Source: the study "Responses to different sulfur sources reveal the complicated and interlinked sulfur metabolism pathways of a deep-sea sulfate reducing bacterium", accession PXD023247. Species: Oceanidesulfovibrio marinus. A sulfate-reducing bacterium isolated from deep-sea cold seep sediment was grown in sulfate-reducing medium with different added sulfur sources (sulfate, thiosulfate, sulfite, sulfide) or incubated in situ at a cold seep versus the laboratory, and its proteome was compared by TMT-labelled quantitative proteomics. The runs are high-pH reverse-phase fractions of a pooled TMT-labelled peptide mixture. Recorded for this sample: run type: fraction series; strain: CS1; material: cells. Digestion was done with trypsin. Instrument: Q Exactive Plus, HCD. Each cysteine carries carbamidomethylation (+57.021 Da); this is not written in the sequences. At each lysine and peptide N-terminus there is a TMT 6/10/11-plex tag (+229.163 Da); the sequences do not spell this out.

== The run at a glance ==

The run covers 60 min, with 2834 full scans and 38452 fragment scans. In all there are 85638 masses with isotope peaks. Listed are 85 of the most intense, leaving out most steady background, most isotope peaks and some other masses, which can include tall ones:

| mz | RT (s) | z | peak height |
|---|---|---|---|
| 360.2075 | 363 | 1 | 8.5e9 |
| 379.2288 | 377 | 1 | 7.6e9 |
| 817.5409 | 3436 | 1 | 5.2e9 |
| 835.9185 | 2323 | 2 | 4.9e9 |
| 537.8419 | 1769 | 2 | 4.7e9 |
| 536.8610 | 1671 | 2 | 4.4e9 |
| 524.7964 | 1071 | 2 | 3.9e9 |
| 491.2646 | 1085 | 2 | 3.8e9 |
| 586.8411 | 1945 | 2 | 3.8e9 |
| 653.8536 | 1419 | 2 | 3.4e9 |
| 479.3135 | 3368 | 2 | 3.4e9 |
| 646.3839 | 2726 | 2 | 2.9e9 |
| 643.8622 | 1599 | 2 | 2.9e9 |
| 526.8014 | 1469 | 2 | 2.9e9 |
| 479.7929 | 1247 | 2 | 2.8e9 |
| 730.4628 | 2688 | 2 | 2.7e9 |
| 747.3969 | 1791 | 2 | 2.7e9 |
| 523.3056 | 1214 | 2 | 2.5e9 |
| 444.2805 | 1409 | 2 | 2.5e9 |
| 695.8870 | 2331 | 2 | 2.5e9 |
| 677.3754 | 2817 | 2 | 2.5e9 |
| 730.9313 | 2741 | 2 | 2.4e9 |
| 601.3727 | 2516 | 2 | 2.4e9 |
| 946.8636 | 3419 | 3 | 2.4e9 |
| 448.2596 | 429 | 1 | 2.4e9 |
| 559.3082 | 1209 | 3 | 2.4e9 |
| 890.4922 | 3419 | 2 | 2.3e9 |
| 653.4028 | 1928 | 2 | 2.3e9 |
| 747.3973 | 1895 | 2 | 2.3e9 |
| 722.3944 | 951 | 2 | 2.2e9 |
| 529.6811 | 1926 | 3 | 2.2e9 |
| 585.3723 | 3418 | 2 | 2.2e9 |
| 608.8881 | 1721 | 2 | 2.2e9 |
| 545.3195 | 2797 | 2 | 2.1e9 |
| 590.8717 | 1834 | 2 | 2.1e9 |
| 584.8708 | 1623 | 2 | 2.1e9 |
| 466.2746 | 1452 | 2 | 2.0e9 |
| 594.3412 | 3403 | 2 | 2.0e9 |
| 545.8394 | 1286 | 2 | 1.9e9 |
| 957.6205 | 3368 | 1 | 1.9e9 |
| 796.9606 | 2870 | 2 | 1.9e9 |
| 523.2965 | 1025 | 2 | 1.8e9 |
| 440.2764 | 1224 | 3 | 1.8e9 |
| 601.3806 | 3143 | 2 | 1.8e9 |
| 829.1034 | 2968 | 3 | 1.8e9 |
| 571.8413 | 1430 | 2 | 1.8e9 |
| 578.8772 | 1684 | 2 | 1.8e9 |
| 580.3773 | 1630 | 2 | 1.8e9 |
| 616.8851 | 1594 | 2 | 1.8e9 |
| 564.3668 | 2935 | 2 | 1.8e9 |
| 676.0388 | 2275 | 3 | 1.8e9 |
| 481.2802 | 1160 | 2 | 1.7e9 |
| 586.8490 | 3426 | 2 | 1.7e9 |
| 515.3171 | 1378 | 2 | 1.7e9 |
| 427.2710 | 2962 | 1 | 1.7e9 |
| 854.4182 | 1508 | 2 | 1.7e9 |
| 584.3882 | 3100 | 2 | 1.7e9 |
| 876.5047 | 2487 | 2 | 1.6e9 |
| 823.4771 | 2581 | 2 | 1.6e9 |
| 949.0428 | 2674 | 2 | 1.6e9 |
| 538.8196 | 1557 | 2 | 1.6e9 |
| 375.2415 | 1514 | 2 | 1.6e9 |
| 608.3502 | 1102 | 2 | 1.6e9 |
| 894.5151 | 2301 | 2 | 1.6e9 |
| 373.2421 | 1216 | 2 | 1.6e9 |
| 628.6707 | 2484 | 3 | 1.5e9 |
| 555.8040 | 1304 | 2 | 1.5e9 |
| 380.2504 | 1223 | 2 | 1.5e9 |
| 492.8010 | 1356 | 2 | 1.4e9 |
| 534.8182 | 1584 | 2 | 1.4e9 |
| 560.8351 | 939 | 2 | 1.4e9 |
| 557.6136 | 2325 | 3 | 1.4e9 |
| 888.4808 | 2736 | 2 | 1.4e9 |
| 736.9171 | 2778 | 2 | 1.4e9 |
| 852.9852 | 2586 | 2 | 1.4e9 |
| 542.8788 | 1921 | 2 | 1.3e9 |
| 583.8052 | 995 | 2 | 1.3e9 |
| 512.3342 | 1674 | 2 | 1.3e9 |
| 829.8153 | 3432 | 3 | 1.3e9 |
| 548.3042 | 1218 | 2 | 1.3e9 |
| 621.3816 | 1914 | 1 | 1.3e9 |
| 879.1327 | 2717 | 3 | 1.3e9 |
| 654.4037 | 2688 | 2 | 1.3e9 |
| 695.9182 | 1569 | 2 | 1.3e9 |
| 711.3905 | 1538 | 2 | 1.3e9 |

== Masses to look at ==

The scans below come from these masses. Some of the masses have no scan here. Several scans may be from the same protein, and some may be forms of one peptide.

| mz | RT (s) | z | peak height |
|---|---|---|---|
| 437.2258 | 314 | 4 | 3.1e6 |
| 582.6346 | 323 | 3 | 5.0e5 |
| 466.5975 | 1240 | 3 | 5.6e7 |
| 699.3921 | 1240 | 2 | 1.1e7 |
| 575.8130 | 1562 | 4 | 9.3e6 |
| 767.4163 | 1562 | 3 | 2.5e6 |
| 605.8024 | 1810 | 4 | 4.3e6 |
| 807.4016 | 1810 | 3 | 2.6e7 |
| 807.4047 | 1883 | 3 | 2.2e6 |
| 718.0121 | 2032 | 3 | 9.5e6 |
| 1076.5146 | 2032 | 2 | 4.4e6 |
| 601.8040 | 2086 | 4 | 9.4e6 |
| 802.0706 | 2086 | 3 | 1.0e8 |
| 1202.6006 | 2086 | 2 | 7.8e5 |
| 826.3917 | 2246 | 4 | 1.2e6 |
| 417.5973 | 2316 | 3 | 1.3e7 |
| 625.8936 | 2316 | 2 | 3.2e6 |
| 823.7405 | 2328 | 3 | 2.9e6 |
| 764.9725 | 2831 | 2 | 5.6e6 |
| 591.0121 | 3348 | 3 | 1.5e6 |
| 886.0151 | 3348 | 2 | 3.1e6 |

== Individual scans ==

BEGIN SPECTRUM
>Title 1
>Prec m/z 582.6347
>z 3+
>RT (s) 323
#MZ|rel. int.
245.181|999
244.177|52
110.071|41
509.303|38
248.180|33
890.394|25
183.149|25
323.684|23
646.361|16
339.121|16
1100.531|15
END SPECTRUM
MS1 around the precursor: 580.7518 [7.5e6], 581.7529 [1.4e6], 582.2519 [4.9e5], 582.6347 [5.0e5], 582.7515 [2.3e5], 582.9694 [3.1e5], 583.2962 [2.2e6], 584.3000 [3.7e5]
Sequence: AAHHPIAGNDTAEGR [tentative, 60%]
Assignments: {"y9": 890.394, "y11": 1100.531, "b3": 509.303, "b4": 646.361, "b4++": 323.684, "imm H": 110.071}

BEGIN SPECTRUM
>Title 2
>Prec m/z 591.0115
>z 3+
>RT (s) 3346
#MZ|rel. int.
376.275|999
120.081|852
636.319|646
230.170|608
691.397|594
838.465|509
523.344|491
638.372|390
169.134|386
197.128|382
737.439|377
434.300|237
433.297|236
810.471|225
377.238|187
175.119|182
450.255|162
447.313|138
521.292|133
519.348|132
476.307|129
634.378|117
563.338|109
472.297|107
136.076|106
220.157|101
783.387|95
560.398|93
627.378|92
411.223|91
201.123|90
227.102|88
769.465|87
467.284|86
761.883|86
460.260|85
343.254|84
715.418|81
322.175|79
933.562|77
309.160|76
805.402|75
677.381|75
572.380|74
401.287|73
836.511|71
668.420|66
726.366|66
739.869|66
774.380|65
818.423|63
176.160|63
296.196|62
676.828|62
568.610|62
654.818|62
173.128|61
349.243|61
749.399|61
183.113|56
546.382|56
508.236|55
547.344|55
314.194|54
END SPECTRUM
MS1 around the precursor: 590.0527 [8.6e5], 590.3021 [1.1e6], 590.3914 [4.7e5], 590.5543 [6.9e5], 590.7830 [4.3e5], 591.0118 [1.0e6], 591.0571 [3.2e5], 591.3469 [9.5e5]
Sequence: GYLAGFPVVDFK [confident, 99%]
Assignments: {"y1": 376.275, "y2": 523.344, "y3": 638.372, "y4": 737.439, "y5": 836.511, "y6": 933.562, "y6++": 467.284, "b2": 450.255, "b3": 563.338, "b4": 634.378, "b5": 691.397, "b6": 838.465, "a6": 810.471, "int(PV-CO)": 169.134, "int(PV)": 197.128, "int(PVV)": 296.196, "int(PVVD)": 411.223, "imm F": 120.081, "imm Y": 136.076, "intact tag": 230.170}

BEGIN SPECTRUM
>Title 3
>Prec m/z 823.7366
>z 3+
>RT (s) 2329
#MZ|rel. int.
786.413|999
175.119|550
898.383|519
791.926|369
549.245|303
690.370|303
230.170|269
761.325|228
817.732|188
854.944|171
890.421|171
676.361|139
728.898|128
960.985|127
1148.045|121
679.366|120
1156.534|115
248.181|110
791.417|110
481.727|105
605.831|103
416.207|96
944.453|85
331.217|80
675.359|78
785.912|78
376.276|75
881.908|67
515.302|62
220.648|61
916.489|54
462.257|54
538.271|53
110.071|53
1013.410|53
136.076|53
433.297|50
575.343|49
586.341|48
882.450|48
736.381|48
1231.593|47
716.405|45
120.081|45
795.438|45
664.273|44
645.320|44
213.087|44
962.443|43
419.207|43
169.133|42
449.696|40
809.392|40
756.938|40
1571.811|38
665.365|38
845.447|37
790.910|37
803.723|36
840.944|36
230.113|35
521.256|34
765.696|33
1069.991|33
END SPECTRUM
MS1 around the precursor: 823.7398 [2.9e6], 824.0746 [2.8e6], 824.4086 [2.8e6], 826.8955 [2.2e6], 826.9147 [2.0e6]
Sequence: not identified

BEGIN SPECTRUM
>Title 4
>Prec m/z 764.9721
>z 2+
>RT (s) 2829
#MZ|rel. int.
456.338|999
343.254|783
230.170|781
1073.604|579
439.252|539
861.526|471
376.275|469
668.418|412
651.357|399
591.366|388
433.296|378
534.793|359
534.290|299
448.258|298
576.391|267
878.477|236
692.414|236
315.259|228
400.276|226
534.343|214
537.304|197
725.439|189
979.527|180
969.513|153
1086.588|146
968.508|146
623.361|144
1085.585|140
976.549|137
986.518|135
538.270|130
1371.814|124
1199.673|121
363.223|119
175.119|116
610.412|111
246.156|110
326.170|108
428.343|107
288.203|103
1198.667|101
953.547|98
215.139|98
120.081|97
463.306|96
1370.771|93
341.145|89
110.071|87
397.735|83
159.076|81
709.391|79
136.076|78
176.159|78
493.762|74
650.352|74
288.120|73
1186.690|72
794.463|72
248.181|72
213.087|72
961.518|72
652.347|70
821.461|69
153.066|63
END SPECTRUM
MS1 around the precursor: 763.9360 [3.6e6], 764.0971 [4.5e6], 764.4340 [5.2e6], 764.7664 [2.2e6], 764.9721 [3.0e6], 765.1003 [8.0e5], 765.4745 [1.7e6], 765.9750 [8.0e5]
Sequence: IIPN[+0.9840]GLDLSK [confident, 99%]
Assignments: {"y1": 376.275, "y2": 463.306, "y3": 576.391, "y6": 861.526, "y7": 976.549, "y8": 1073.604, "y8++": 537.304, "y9": 1186.690, "b1": 343.254, "b2": 456.338, "b4": 668.418, "b5": 725.439, "b7": 953.547, "a1": 315.259, "a2": 428.343, "int(IPN[+0.9840])": 326.170, "intact tag": 230.170}

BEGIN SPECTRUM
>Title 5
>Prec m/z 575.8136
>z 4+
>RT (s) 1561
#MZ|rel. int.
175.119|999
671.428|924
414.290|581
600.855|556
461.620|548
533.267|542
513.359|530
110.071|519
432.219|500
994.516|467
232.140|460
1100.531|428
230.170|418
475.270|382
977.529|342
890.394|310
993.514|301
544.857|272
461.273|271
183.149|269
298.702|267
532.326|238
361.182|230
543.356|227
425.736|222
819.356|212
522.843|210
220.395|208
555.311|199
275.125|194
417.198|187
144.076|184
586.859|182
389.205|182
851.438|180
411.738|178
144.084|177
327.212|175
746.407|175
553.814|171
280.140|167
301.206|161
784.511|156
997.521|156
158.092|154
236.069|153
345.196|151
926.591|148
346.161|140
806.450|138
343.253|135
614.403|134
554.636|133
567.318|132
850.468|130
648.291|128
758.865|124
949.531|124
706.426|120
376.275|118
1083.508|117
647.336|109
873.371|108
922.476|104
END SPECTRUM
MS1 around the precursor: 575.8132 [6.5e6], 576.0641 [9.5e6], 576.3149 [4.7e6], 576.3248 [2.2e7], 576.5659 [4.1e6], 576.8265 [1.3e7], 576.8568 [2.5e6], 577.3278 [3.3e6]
Sequence: IAVTGLAAHHPIAGNDTAEGR [confident, 99%]
Assignments: {"y1": 175.119, "y2": 232.140, "y3": 361.182, "y4": 432.219, "y5": 533.267, "y6": 648.291, "y8": 819.356, "y9": 890.394, "y11": 1100.531, "y15++": 758.865, "b1": 343.253, "b2": 414.290, "b3": 513.359, "b4": 614.403, "b5": 671.428, "b6": 784.511, "b8": 926.591, "b9++": 532.326, "b10++": 600.855, "y1-NH3": 158.092, "y9-NH3": 873.371, "y11-NH3": 1083.508, "int(HH)": 275.125, "int(AAH)": 280.140, "int(AHH)": 346.161, "int(AAHH)": 417.198, "imm H": 110.071, "intact tag": 230.170}

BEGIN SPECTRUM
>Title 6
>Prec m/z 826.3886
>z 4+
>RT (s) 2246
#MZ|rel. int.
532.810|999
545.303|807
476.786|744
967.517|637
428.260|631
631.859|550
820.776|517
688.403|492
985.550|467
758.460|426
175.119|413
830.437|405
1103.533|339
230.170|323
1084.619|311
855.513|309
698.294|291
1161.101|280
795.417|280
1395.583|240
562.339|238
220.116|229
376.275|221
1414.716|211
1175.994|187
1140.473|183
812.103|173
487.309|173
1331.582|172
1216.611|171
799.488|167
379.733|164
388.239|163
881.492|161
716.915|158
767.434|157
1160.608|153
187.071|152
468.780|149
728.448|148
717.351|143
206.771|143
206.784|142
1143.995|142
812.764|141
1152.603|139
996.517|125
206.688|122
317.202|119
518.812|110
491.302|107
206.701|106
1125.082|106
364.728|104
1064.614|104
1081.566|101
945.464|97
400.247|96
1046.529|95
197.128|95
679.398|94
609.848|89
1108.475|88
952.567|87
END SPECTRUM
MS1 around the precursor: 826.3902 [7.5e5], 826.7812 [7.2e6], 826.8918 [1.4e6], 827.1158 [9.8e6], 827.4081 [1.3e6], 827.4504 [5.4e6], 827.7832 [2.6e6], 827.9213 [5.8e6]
Sequence: SM[+15.9949]TGGQGTFAM[+15.9949]EFDHYEEAPPPVADK [fairly confident, 90%]
Assignments: {"y1": 376.275, "y2": 491.302, "y3": 562.339, "y5": 758.460, "y5++": 379.733, "y6": 855.513, "y6++": 428.260, "y7": 952.567, "y7++": 476.786, "b1": 317.202, "b18++": 1140.473, "b19++": 1175.994, "intact tag": 230.170}
Probable co-eluting peptide: LTNLGAGEVPNCVTNM[+15.9949]QMER, 3+, precursor 827.07. Ions: y1 175.119, b5 728.448, b6 799.488, b8 985.550, b9 1084.619, y11 1395.583

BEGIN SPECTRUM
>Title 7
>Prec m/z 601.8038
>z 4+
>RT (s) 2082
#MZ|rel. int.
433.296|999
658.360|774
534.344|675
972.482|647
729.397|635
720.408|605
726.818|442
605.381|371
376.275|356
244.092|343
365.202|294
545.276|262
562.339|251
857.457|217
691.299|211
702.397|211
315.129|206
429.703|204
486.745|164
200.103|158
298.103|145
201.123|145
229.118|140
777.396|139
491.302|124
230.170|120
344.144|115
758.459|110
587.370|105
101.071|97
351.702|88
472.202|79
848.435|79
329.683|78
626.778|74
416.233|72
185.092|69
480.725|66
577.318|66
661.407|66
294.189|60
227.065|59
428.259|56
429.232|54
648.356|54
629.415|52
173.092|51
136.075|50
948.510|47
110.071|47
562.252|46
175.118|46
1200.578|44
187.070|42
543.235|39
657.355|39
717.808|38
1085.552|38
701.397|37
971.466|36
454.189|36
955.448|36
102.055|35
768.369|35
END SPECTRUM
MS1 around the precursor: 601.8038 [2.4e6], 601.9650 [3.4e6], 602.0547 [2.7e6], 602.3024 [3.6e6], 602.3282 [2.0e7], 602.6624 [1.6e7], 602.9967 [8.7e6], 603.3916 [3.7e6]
Compared with scan 6, this peptide measures about 898.34 Da lighter. Shared peaks include that scan's y1, y2, y3, y5 and y6++. Moved by the same mass, divided by the ion's charge: scan 6's b18++ to 691.299 (b9++ here), b19++ to 726.818 (b10++ here).
Sequence: AMEFDHYEEAPPPVADK [confident, 99%]
Assignments: {"y1": 376.275, "y2": 491.302, "y3": 562.339, "y4": 661.407, "y5": 758.459, "y6++": 428.259, "b6++": 480.725, "b7++": 562.252, "b8++": 626.778, "b9++": 691.299, "b10++": 726.818, "b10-H2O++": 717.808, "imm E": 102.055, "imm H": 110.071, "imm Y": 136.075, "intact tag": 230.170}

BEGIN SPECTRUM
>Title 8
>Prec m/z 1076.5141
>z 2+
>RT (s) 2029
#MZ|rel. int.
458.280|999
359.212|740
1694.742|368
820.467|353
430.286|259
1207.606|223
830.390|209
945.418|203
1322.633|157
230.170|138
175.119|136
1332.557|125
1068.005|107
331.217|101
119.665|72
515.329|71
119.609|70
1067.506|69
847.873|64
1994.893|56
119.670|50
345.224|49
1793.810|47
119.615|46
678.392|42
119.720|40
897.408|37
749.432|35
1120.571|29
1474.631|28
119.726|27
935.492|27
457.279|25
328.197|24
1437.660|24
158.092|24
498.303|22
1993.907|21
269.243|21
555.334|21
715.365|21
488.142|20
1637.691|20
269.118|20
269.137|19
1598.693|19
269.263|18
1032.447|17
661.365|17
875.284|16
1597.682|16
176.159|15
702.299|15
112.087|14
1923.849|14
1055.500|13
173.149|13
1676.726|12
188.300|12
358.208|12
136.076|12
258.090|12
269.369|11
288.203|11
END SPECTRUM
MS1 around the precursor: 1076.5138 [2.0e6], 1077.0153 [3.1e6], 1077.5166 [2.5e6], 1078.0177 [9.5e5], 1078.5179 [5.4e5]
Sequence: EVPCDDSGQDAAYGLGLR [confident, 99%]
Assignments: {"y1": 175.119, "y2": 288.203, "y3": 345.224, "y5": 515.329, "y6": 678.392, "y7": 749.432, "y8": 820.467, "y9": 935.492, "y11": 1120.571, "y12": 1207.606, "y13": 1322.633, "y14": 1437.660, "y15": 1597.682, "y16++": 847.873, "y17": 1793.810, "y17++": 897.408, "b1": 359.212, "b2": 458.280, "b3": 555.334, "b4": 715.365, "b5": 830.390, "b6": 945.418, "b7": 1032.447, "b10": 1332.557, "b12": 1474.631, "b13": 1637.691, "y1-NH3": 158.092, "y3-NH3": 328.197, "y5-NH3": 498.303, "y6-NH3": 661.365, "a1": 331.217, "a2": 430.286, "parent-H2O++": 1067.506, "parent-NH3++": 1068.005, "int(PC)": 258.090, "int(PCDD)": 488.142, "imm R-NH3": 112.087, "imm Y": 136.076, "intact tag": 230.170, "y15 M+1": 1598.693}

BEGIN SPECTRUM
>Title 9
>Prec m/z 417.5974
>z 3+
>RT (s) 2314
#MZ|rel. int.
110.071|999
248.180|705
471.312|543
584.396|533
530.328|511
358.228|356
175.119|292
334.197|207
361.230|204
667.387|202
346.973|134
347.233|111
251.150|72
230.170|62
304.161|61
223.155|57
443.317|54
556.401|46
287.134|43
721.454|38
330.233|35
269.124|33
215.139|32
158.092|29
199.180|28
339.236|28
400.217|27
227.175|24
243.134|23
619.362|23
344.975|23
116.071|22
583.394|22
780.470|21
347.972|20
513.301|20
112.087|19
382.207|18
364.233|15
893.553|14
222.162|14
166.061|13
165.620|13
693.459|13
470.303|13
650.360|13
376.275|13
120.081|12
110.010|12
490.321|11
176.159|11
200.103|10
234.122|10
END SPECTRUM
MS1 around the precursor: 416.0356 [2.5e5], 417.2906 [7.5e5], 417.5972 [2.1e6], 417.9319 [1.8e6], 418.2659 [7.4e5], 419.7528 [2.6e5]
Sequence: QLLHLLER [confident, 99%]
Assignments: {"y1": 175.119, "y2": 304.161, "y4": 530.328, "y5": 667.387, "y5++": 334.197, "y6": 780.470, "y7": 893.553, "b1": 358.228, "b2": 471.312, "b3": 584.396, "b4": 721.454, "b4++": 361.230, "y1-NH3": 158.092, "y2-NH3": 287.134, "y3-NH3": 400.217, "y4-NH3": 513.301, "y5-NH3": 650.360, "a1": 330.233, "a2": 443.317, "a3": 556.401, "a4": 693.459, "int(LL-CO)": 199.180, "int(LE-CO)": 215.139, "int(LH-CO)": 223.155, "int(LL)": 227.175, "int(LE)": 243.134, "int(LH)": 251.150, "int(LLH)": 364.233, "imm H": 110.071, "imm R-NH3": 112.087, "intact tag": 230.170}

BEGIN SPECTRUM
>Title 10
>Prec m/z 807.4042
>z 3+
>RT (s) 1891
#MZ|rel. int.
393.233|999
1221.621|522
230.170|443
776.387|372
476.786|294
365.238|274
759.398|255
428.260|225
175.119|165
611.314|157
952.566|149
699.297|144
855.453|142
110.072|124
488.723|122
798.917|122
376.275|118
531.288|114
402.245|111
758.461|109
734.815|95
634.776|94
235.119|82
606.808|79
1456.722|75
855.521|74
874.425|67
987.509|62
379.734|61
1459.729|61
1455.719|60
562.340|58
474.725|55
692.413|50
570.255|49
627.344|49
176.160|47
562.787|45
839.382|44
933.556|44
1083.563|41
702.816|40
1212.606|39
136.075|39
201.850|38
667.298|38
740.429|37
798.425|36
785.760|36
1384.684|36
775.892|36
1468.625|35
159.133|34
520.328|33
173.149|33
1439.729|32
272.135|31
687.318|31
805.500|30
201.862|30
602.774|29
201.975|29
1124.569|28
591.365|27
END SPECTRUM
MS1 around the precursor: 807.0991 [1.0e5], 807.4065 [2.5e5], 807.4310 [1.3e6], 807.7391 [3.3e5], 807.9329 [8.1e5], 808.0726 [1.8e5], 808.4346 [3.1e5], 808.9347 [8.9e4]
Relative to scan 7, this peptide measures about 16.00 Da heavier. Shared peaks include that scan's y1, y3, y5 and y6++. Shifted by that mass, divided by the ion's charge: that scan's b6++ to 488.723, b7++ to 570.255, b8++ to 634.776, b9++ to 699.297, b10++ to 734.815.
Sequence: AM[+15.9949]EFDHYEEAPPPVADK [confident, 99%]
Assignments: {"y1": 376.275, "y3": 562.340, "y5": 758.461, "y5++": 379.734, "y6": 855.521, "y6++": 428.260, "y7": 952.566, "y7++": 476.786, "b5": 839.382, "b6++": 488.723, "b7++": 570.255, "b8++": 634.776, "b9++": 699.297, "b10": 1468.625, "b10++": 734.815, "imm H": 110.072, "imm Y": 136.075, "intact tag": 230.170}

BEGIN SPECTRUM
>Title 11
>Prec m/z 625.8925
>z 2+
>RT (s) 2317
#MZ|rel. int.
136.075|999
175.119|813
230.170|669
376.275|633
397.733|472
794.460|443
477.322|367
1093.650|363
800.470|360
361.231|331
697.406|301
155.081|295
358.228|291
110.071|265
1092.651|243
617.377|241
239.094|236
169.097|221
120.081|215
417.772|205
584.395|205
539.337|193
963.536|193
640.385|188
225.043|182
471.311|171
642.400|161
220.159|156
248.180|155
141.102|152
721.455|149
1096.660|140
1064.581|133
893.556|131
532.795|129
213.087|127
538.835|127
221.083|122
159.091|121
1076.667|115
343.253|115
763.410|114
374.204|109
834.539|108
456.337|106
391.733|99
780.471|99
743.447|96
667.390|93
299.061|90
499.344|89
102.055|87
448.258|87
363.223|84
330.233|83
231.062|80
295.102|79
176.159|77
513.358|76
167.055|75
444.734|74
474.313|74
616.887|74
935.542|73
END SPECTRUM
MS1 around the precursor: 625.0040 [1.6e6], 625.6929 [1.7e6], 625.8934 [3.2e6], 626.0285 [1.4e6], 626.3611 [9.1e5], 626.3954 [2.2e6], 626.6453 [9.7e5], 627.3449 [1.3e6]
Same neutral mass as scan 9, in a different charge state and at about the same time. Shared peaks include scan 9's b2, b3, b4, b4++, y1, y5, y6 and y7.
Sequence: QLLHLLER [confident, 99%]
Assignments: {"y1": 175.119, "y5": 667.390, "y6": 780.471, "y7": 893.556, "b1": 358.228, "b2": 471.311, "b3": 584.395, "b4": 721.455, "b4++": 361.231, "b5": 834.539, "b5++": 417.772, "b6++": 474.313, "b7": 1076.667, "b7++": 538.835, "a1": 330.233, "parent-H2O++": 616.887, "parent-NH3++": 617.377, "imm E": 102.055, "imm H": 110.071, "intact tag": 230.170}

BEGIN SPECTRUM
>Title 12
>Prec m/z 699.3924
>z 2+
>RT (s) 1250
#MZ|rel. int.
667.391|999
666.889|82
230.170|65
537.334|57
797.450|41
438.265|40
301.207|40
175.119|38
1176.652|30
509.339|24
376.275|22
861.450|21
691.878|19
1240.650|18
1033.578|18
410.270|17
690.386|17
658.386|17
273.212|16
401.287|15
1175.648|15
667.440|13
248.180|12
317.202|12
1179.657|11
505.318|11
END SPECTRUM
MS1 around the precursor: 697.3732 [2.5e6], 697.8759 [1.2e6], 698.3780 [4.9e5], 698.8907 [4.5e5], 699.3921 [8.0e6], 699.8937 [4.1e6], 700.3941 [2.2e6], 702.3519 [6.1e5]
Sequence: AHVPM[+15.9949]SEILR [confident, 99%]
Assignments: {"y1": 175.119, "y3": 401.287, "y7": 861.450, "b1": 301.207, "b2": 438.265, "b3": 537.334, "y7-CH4SO": 797.450, "y9-CH4SO": 1033.578, "a1": 273.212, "a2": 410.270, "a3": 509.339, "parent-CH4SO++": 667.391, "parent-H2O++": 690.386, "intact tag": 230.170}

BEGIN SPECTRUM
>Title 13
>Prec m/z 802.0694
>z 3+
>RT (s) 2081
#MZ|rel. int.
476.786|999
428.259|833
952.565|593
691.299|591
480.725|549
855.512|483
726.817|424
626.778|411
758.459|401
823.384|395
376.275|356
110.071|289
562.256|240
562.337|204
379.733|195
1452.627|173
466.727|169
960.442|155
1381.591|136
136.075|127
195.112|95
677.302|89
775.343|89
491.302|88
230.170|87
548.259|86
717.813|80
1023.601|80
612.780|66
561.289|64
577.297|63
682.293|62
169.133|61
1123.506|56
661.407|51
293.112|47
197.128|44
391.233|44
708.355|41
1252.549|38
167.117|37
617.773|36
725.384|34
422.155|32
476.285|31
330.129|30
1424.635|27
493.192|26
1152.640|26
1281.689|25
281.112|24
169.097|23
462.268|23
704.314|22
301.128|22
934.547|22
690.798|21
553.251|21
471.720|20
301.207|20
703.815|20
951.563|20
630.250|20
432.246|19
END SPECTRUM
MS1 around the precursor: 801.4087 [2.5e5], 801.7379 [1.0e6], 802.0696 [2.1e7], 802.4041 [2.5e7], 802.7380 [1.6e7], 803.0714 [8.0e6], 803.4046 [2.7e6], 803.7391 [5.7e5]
Same neutral mass as scan 7, in a different charge state and at about the same time. The peaks in common include that scan's b9++, b10++, y1, y2, y3, y4, y5 and y6++.
Sequence: AMEFDHYEEAPPPVADK [confident, 99%]
Assignments: {"y1": 376.275, "y2": 491.302, "y3": 562.337, "y4": 661.407, "y5": 758.459, "y5++": 379.733, "y6": 855.512, "y6++": 428.259, "y7": 952.565, "y7++": 476.786, "y8": 1023.601, "y9": 1152.640, "y10": 1281.689, "b1": 301.207, "b2": 432.246, "b3": 561.289, "b4": 708.355, "b5": 823.384, "b6": 960.442, "b6++": 480.725, "b7": 1123.506, "b7++": 562.256, "b8": 1252.549, "b8++": 626.778, "b9": 1381.591, "b9++": 691.299, "b10": 1452.627, "b10++": 726.817, "b11++": 775.343, "y7-H2O": 934.547, "b6-H2O++": 471.720, "b7-H2O++": 553.251, "b8-H2O++": 617.773, "b9-H2O++": 682.293, "b10-H2O++": 717.813, "a10": 1424.635, "int(PP-CO)": 167.117, "int(AP)": 169.097, "int(PV-CO)": 169.133, "int(PP)": 195.112, "int(PV)": 197.128, "int(YE)": 293.112, "int(HY)": 301.128, "int(EEA)": 330.129, "int(PPPV)": 391.233, "int(YEE)": 422.155, "int(PPPVA)": 462.268, "int(YEEA)": 493.192, "int(PPPVAD)": 577.297, "imm H": 110.071, "imm Y": 136.075, "intact tag": 230.170}

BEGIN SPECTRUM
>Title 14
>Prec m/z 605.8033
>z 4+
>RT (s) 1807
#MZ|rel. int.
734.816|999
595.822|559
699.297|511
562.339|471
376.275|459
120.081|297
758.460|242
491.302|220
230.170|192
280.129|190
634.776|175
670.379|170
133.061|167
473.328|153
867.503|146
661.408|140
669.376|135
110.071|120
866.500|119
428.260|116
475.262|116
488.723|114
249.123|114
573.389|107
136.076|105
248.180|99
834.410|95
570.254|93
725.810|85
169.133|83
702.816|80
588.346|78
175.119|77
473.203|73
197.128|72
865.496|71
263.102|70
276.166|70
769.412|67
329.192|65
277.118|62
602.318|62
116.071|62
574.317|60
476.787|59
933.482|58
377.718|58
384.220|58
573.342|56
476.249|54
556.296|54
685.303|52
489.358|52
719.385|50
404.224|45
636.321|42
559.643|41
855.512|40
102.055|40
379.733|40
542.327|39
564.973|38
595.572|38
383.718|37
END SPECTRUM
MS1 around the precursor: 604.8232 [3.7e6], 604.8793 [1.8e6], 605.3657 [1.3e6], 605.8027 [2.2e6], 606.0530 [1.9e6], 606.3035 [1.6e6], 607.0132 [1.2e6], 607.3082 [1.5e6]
Same neutral mass as scan 10, in a different charge state. The peaks in common include scan 10's b10++, y1, y3, y5, y5++, y6, y6++ and y7++.
Sequence: AM[+15.9949]EFDHYEEAPPPVADK [confident, 98%]
Assignments: {"y1": 376.275, "y2": 491.302, "y3": 562.339, "y4": 661.408, "y5": 758.460, "y5++": 379.733, "y6": 855.512, "y6++": 428.260, "y7++": 476.787, "b6++": 488.723, "b7++": 570.254, "b8++": 634.776, "b9++": 699.297, "b10++": 734.816, "b10-H2O++": 725.810, "int(PV-CO)": 169.133, "int(PV)": 197.128, "int(EF-CO)": 249.123, "int(FD)": 263.102, "int(EF)": 277.118, "imm E": 102.055, "imm H": 110.071, "imm F": 120.081, "imm Y": 136.076, "intact tag": 230.170}

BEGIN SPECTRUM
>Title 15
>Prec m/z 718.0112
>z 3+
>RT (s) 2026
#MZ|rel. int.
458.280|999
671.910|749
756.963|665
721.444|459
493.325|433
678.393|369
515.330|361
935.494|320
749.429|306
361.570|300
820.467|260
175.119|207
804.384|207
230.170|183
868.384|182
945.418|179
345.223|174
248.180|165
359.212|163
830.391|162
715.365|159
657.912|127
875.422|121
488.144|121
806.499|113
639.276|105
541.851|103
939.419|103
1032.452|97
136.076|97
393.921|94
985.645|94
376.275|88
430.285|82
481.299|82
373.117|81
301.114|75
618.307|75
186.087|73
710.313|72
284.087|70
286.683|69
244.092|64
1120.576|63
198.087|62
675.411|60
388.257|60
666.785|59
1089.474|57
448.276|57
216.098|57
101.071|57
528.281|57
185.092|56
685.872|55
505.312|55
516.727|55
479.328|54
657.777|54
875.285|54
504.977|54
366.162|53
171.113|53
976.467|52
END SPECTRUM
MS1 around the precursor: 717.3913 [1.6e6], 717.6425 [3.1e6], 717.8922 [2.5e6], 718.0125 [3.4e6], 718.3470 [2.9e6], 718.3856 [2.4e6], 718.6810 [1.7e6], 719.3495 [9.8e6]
The same neutral mass as scan 8, at another charge and at about the same time. The peaks in common include that scan's y1, y3, y5, y6, y7, y8, y9 and y11.
Sequence: EVPCDDSGQDAAYGLGLR [confident, 99%]
Assignments: {"y1": 175.119, "y3": 345.223, "y5": 515.330, "y6": 678.393, "y7": 749.429, "y8": 820.467, "y9": 935.494, "y11": 1120.576, "b1": 359.212, "b2": 458.280, "b4": 715.365, "b5": 830.391, "b6": 945.418, "b7": 1032.452, "b8": 1089.474, "a2": 430.285, "int(GQD)": 301.114, "int(PCD)": 373.117, "int(PCDD)": 488.144, "imm Q": 101.071, "imm Y": 136.076, "intact tag": 230.170}
Probable co-eluting peptide: STKPLPPYVAVNTTAGTASEM[+15.9949]TR, 4+, precursor 717.39. Ions: y5 639.276, y6 710.313, y8 868.384, y9 939.419, b5 985.645

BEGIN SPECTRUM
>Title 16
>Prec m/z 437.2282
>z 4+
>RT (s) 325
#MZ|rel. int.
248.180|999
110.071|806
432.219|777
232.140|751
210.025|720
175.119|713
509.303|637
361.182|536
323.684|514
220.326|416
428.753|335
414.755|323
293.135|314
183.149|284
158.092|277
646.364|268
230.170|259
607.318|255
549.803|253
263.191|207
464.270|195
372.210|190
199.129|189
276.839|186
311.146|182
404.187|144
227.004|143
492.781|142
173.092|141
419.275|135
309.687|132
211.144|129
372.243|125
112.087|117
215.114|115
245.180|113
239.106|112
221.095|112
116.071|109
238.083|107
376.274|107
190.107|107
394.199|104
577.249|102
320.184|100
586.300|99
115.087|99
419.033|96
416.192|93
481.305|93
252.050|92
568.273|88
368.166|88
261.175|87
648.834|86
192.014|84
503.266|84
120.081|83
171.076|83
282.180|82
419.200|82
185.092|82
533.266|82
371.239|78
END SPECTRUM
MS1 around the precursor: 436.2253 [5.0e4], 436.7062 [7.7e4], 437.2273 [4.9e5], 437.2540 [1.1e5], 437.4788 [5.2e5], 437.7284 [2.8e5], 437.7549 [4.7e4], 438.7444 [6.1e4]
Compared with scan 5, the neutral mass is about 554.34 Da lighter. Recurring here: scan 5's y1, y2, y3, y4 and y5. Moved by the same mass, divided by the ion's charge: scan 5's b8 to 372.243 (b2 here), b10++ to 323.684 (b4++ here).
Sequence: AAHHPIAGNDTAEGR [confident, 99%]
Assignments: {"y1": 175.119, "y2": 232.140, "y3": 361.182, "y4": 432.219, "y5": 533.266, "b2": 372.243, "b3": 509.303, "b4": 646.364, "b4++": 323.684, "b5++": 372.210, "b6++": 428.753, "b7++": 464.270, "b8++": 492.781, "b9++": 549.803, "b10++": 607.318, "y1-NH3": 158.092, "y2-NH3": 215.114, "b11-H2O++": 648.834, "a3": 481.305, "int(TA)": 173.092, "int(PI-CO)": 183.149, "int(PI)": 211.144, "int(PIA)": 282.180, "int(PIAGND)": 568.273, "imm H": 110.071, "imm R-NH3": 112.087, "intact tag": 230.170}

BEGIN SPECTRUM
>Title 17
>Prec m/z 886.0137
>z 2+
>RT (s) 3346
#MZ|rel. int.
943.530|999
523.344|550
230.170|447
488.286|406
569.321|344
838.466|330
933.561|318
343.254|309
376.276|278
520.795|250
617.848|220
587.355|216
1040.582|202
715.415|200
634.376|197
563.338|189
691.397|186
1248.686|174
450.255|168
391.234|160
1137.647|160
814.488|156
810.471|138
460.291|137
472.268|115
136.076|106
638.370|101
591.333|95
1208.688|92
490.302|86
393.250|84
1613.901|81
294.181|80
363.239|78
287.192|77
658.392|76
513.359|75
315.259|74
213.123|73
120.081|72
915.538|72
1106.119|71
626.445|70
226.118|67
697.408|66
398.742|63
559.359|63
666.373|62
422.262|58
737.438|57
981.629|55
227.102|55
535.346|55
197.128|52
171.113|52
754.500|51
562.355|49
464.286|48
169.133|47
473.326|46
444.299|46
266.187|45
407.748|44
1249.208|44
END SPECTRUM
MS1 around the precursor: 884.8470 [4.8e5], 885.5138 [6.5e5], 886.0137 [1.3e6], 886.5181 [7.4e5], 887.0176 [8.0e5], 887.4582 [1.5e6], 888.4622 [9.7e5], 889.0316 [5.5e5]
The same neutral mass as scan 2, at another charge and at about the same time. Shared peaks include that scan's b4, b5, b6, y1, y2, y3, y4 and y6.
Sequence: GYLAGFPVVDFK [confident, 99%]
Assignments: {"y1": 376.276, "y2": 523.344, "y3": 638.370, "y4": 737.438, "y6": 933.561, "y8": 1137.647, "y9": 1208.688, "b1": 287.192, "b2": 450.255, "b3": 563.338, "b4": 634.376, "b5": 691.397, "b6": 838.466, "b10": 1248.686, "a2": 422.262, "a3": 535.346, "a6": 810.471, "imm F": 120.081, "imm Y": 136.076, "intact tag": 230.170}

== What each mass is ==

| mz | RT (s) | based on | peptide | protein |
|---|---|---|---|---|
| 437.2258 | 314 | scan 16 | AAHHPIAGNDTAEGR | OmpA-like domain-containing protein (A0ABX6NK82) |
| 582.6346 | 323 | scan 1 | AAHHPIAGNDTAEGR (uncertain) | OmpA-like domain-containing protein (A0ABX6NK82), if the peptide is right |
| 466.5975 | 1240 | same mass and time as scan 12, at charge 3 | AHVPM[+15.9949]SEILR | fusA |
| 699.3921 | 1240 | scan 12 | AHVPM[+15.9949]SEILR | fusA |
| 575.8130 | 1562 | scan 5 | IAVTGLAAHHPIAGNDTAEGR | OmpA-like domain-containing protein (A0ABX6NK82) |
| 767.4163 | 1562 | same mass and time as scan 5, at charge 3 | IAVTGLAAHHPIAGNDTAEGR | OmpA-like domain-containing protein (A0ABX6NK82) |
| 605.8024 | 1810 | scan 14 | AM[+15.9949]EFDHYEEAPPPVADK | fusA |
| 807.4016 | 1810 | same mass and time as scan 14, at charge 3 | AM[+15.9949]EFDHYEEAPPPVADK | fusA |
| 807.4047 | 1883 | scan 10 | AM[+15.9949]EFDHYEEAPPPVADK | fusA |
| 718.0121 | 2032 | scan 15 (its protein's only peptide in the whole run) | EVPCDDSGQDAAYGLGLR | DUF1566 domain-containing protein (A0ABX6NE36) (rests on one peptide) |
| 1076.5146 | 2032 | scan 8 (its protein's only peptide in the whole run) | EVPCDDSGQDAAYGLGLR | DUF1566 domain-containing protein (A0ABX6NE36) (rests on one peptide) |
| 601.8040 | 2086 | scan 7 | AMEFDHYEEAPPPVADK | fusA |
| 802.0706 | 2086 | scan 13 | AMEFDHYEEAPPPVADK | fusA |
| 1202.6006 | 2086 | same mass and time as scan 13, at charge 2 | AMEFDHYEEAPPPVADK | fusA |
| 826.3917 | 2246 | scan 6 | SM[+15.9949]TGGQGTFAM[+15.9949]EFDHYEEAPPPVADK | fusA |
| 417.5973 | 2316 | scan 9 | QLLHLLER | Glycosyltransferase (A0ABX6NDX1) |
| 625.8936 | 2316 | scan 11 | QLLHLLER | Glycosyltransferase (A0ABX6NDX1) |
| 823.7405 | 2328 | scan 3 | unlabelled | - |
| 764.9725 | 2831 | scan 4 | IIPN[+0.9840]GLDLSK | Glycosyltransferase (A0ABX6NDX1) |
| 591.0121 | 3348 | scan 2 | GYLAGFPVVDFK | fusA |
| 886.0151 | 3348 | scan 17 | GYLAGFPVVDFK | fusA |

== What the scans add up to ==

- Scans 2, 6, 7, 10, 12, 13, 14 and 17: 4 peptides of Elongation factor G (fusA, A0A6P1ZPD8). These scans cover residues 543-554, 635-644 and 651-676 of its 686 residues.
- Scans 4, 9 and 11: 2 peptides of Glycosyltransferase (E8L03_02995, A0ABX6NDX1). These scans cover residues 72-79 and 215-224 of its 425 residues.
- Scans 5 and 16: 2 peptides of OmpA-like domain-containing protein (E8L03_17150, A0ABX6NK82). These scans cover residues 218-238 of its 256 residues. Scan 1 may belong here too.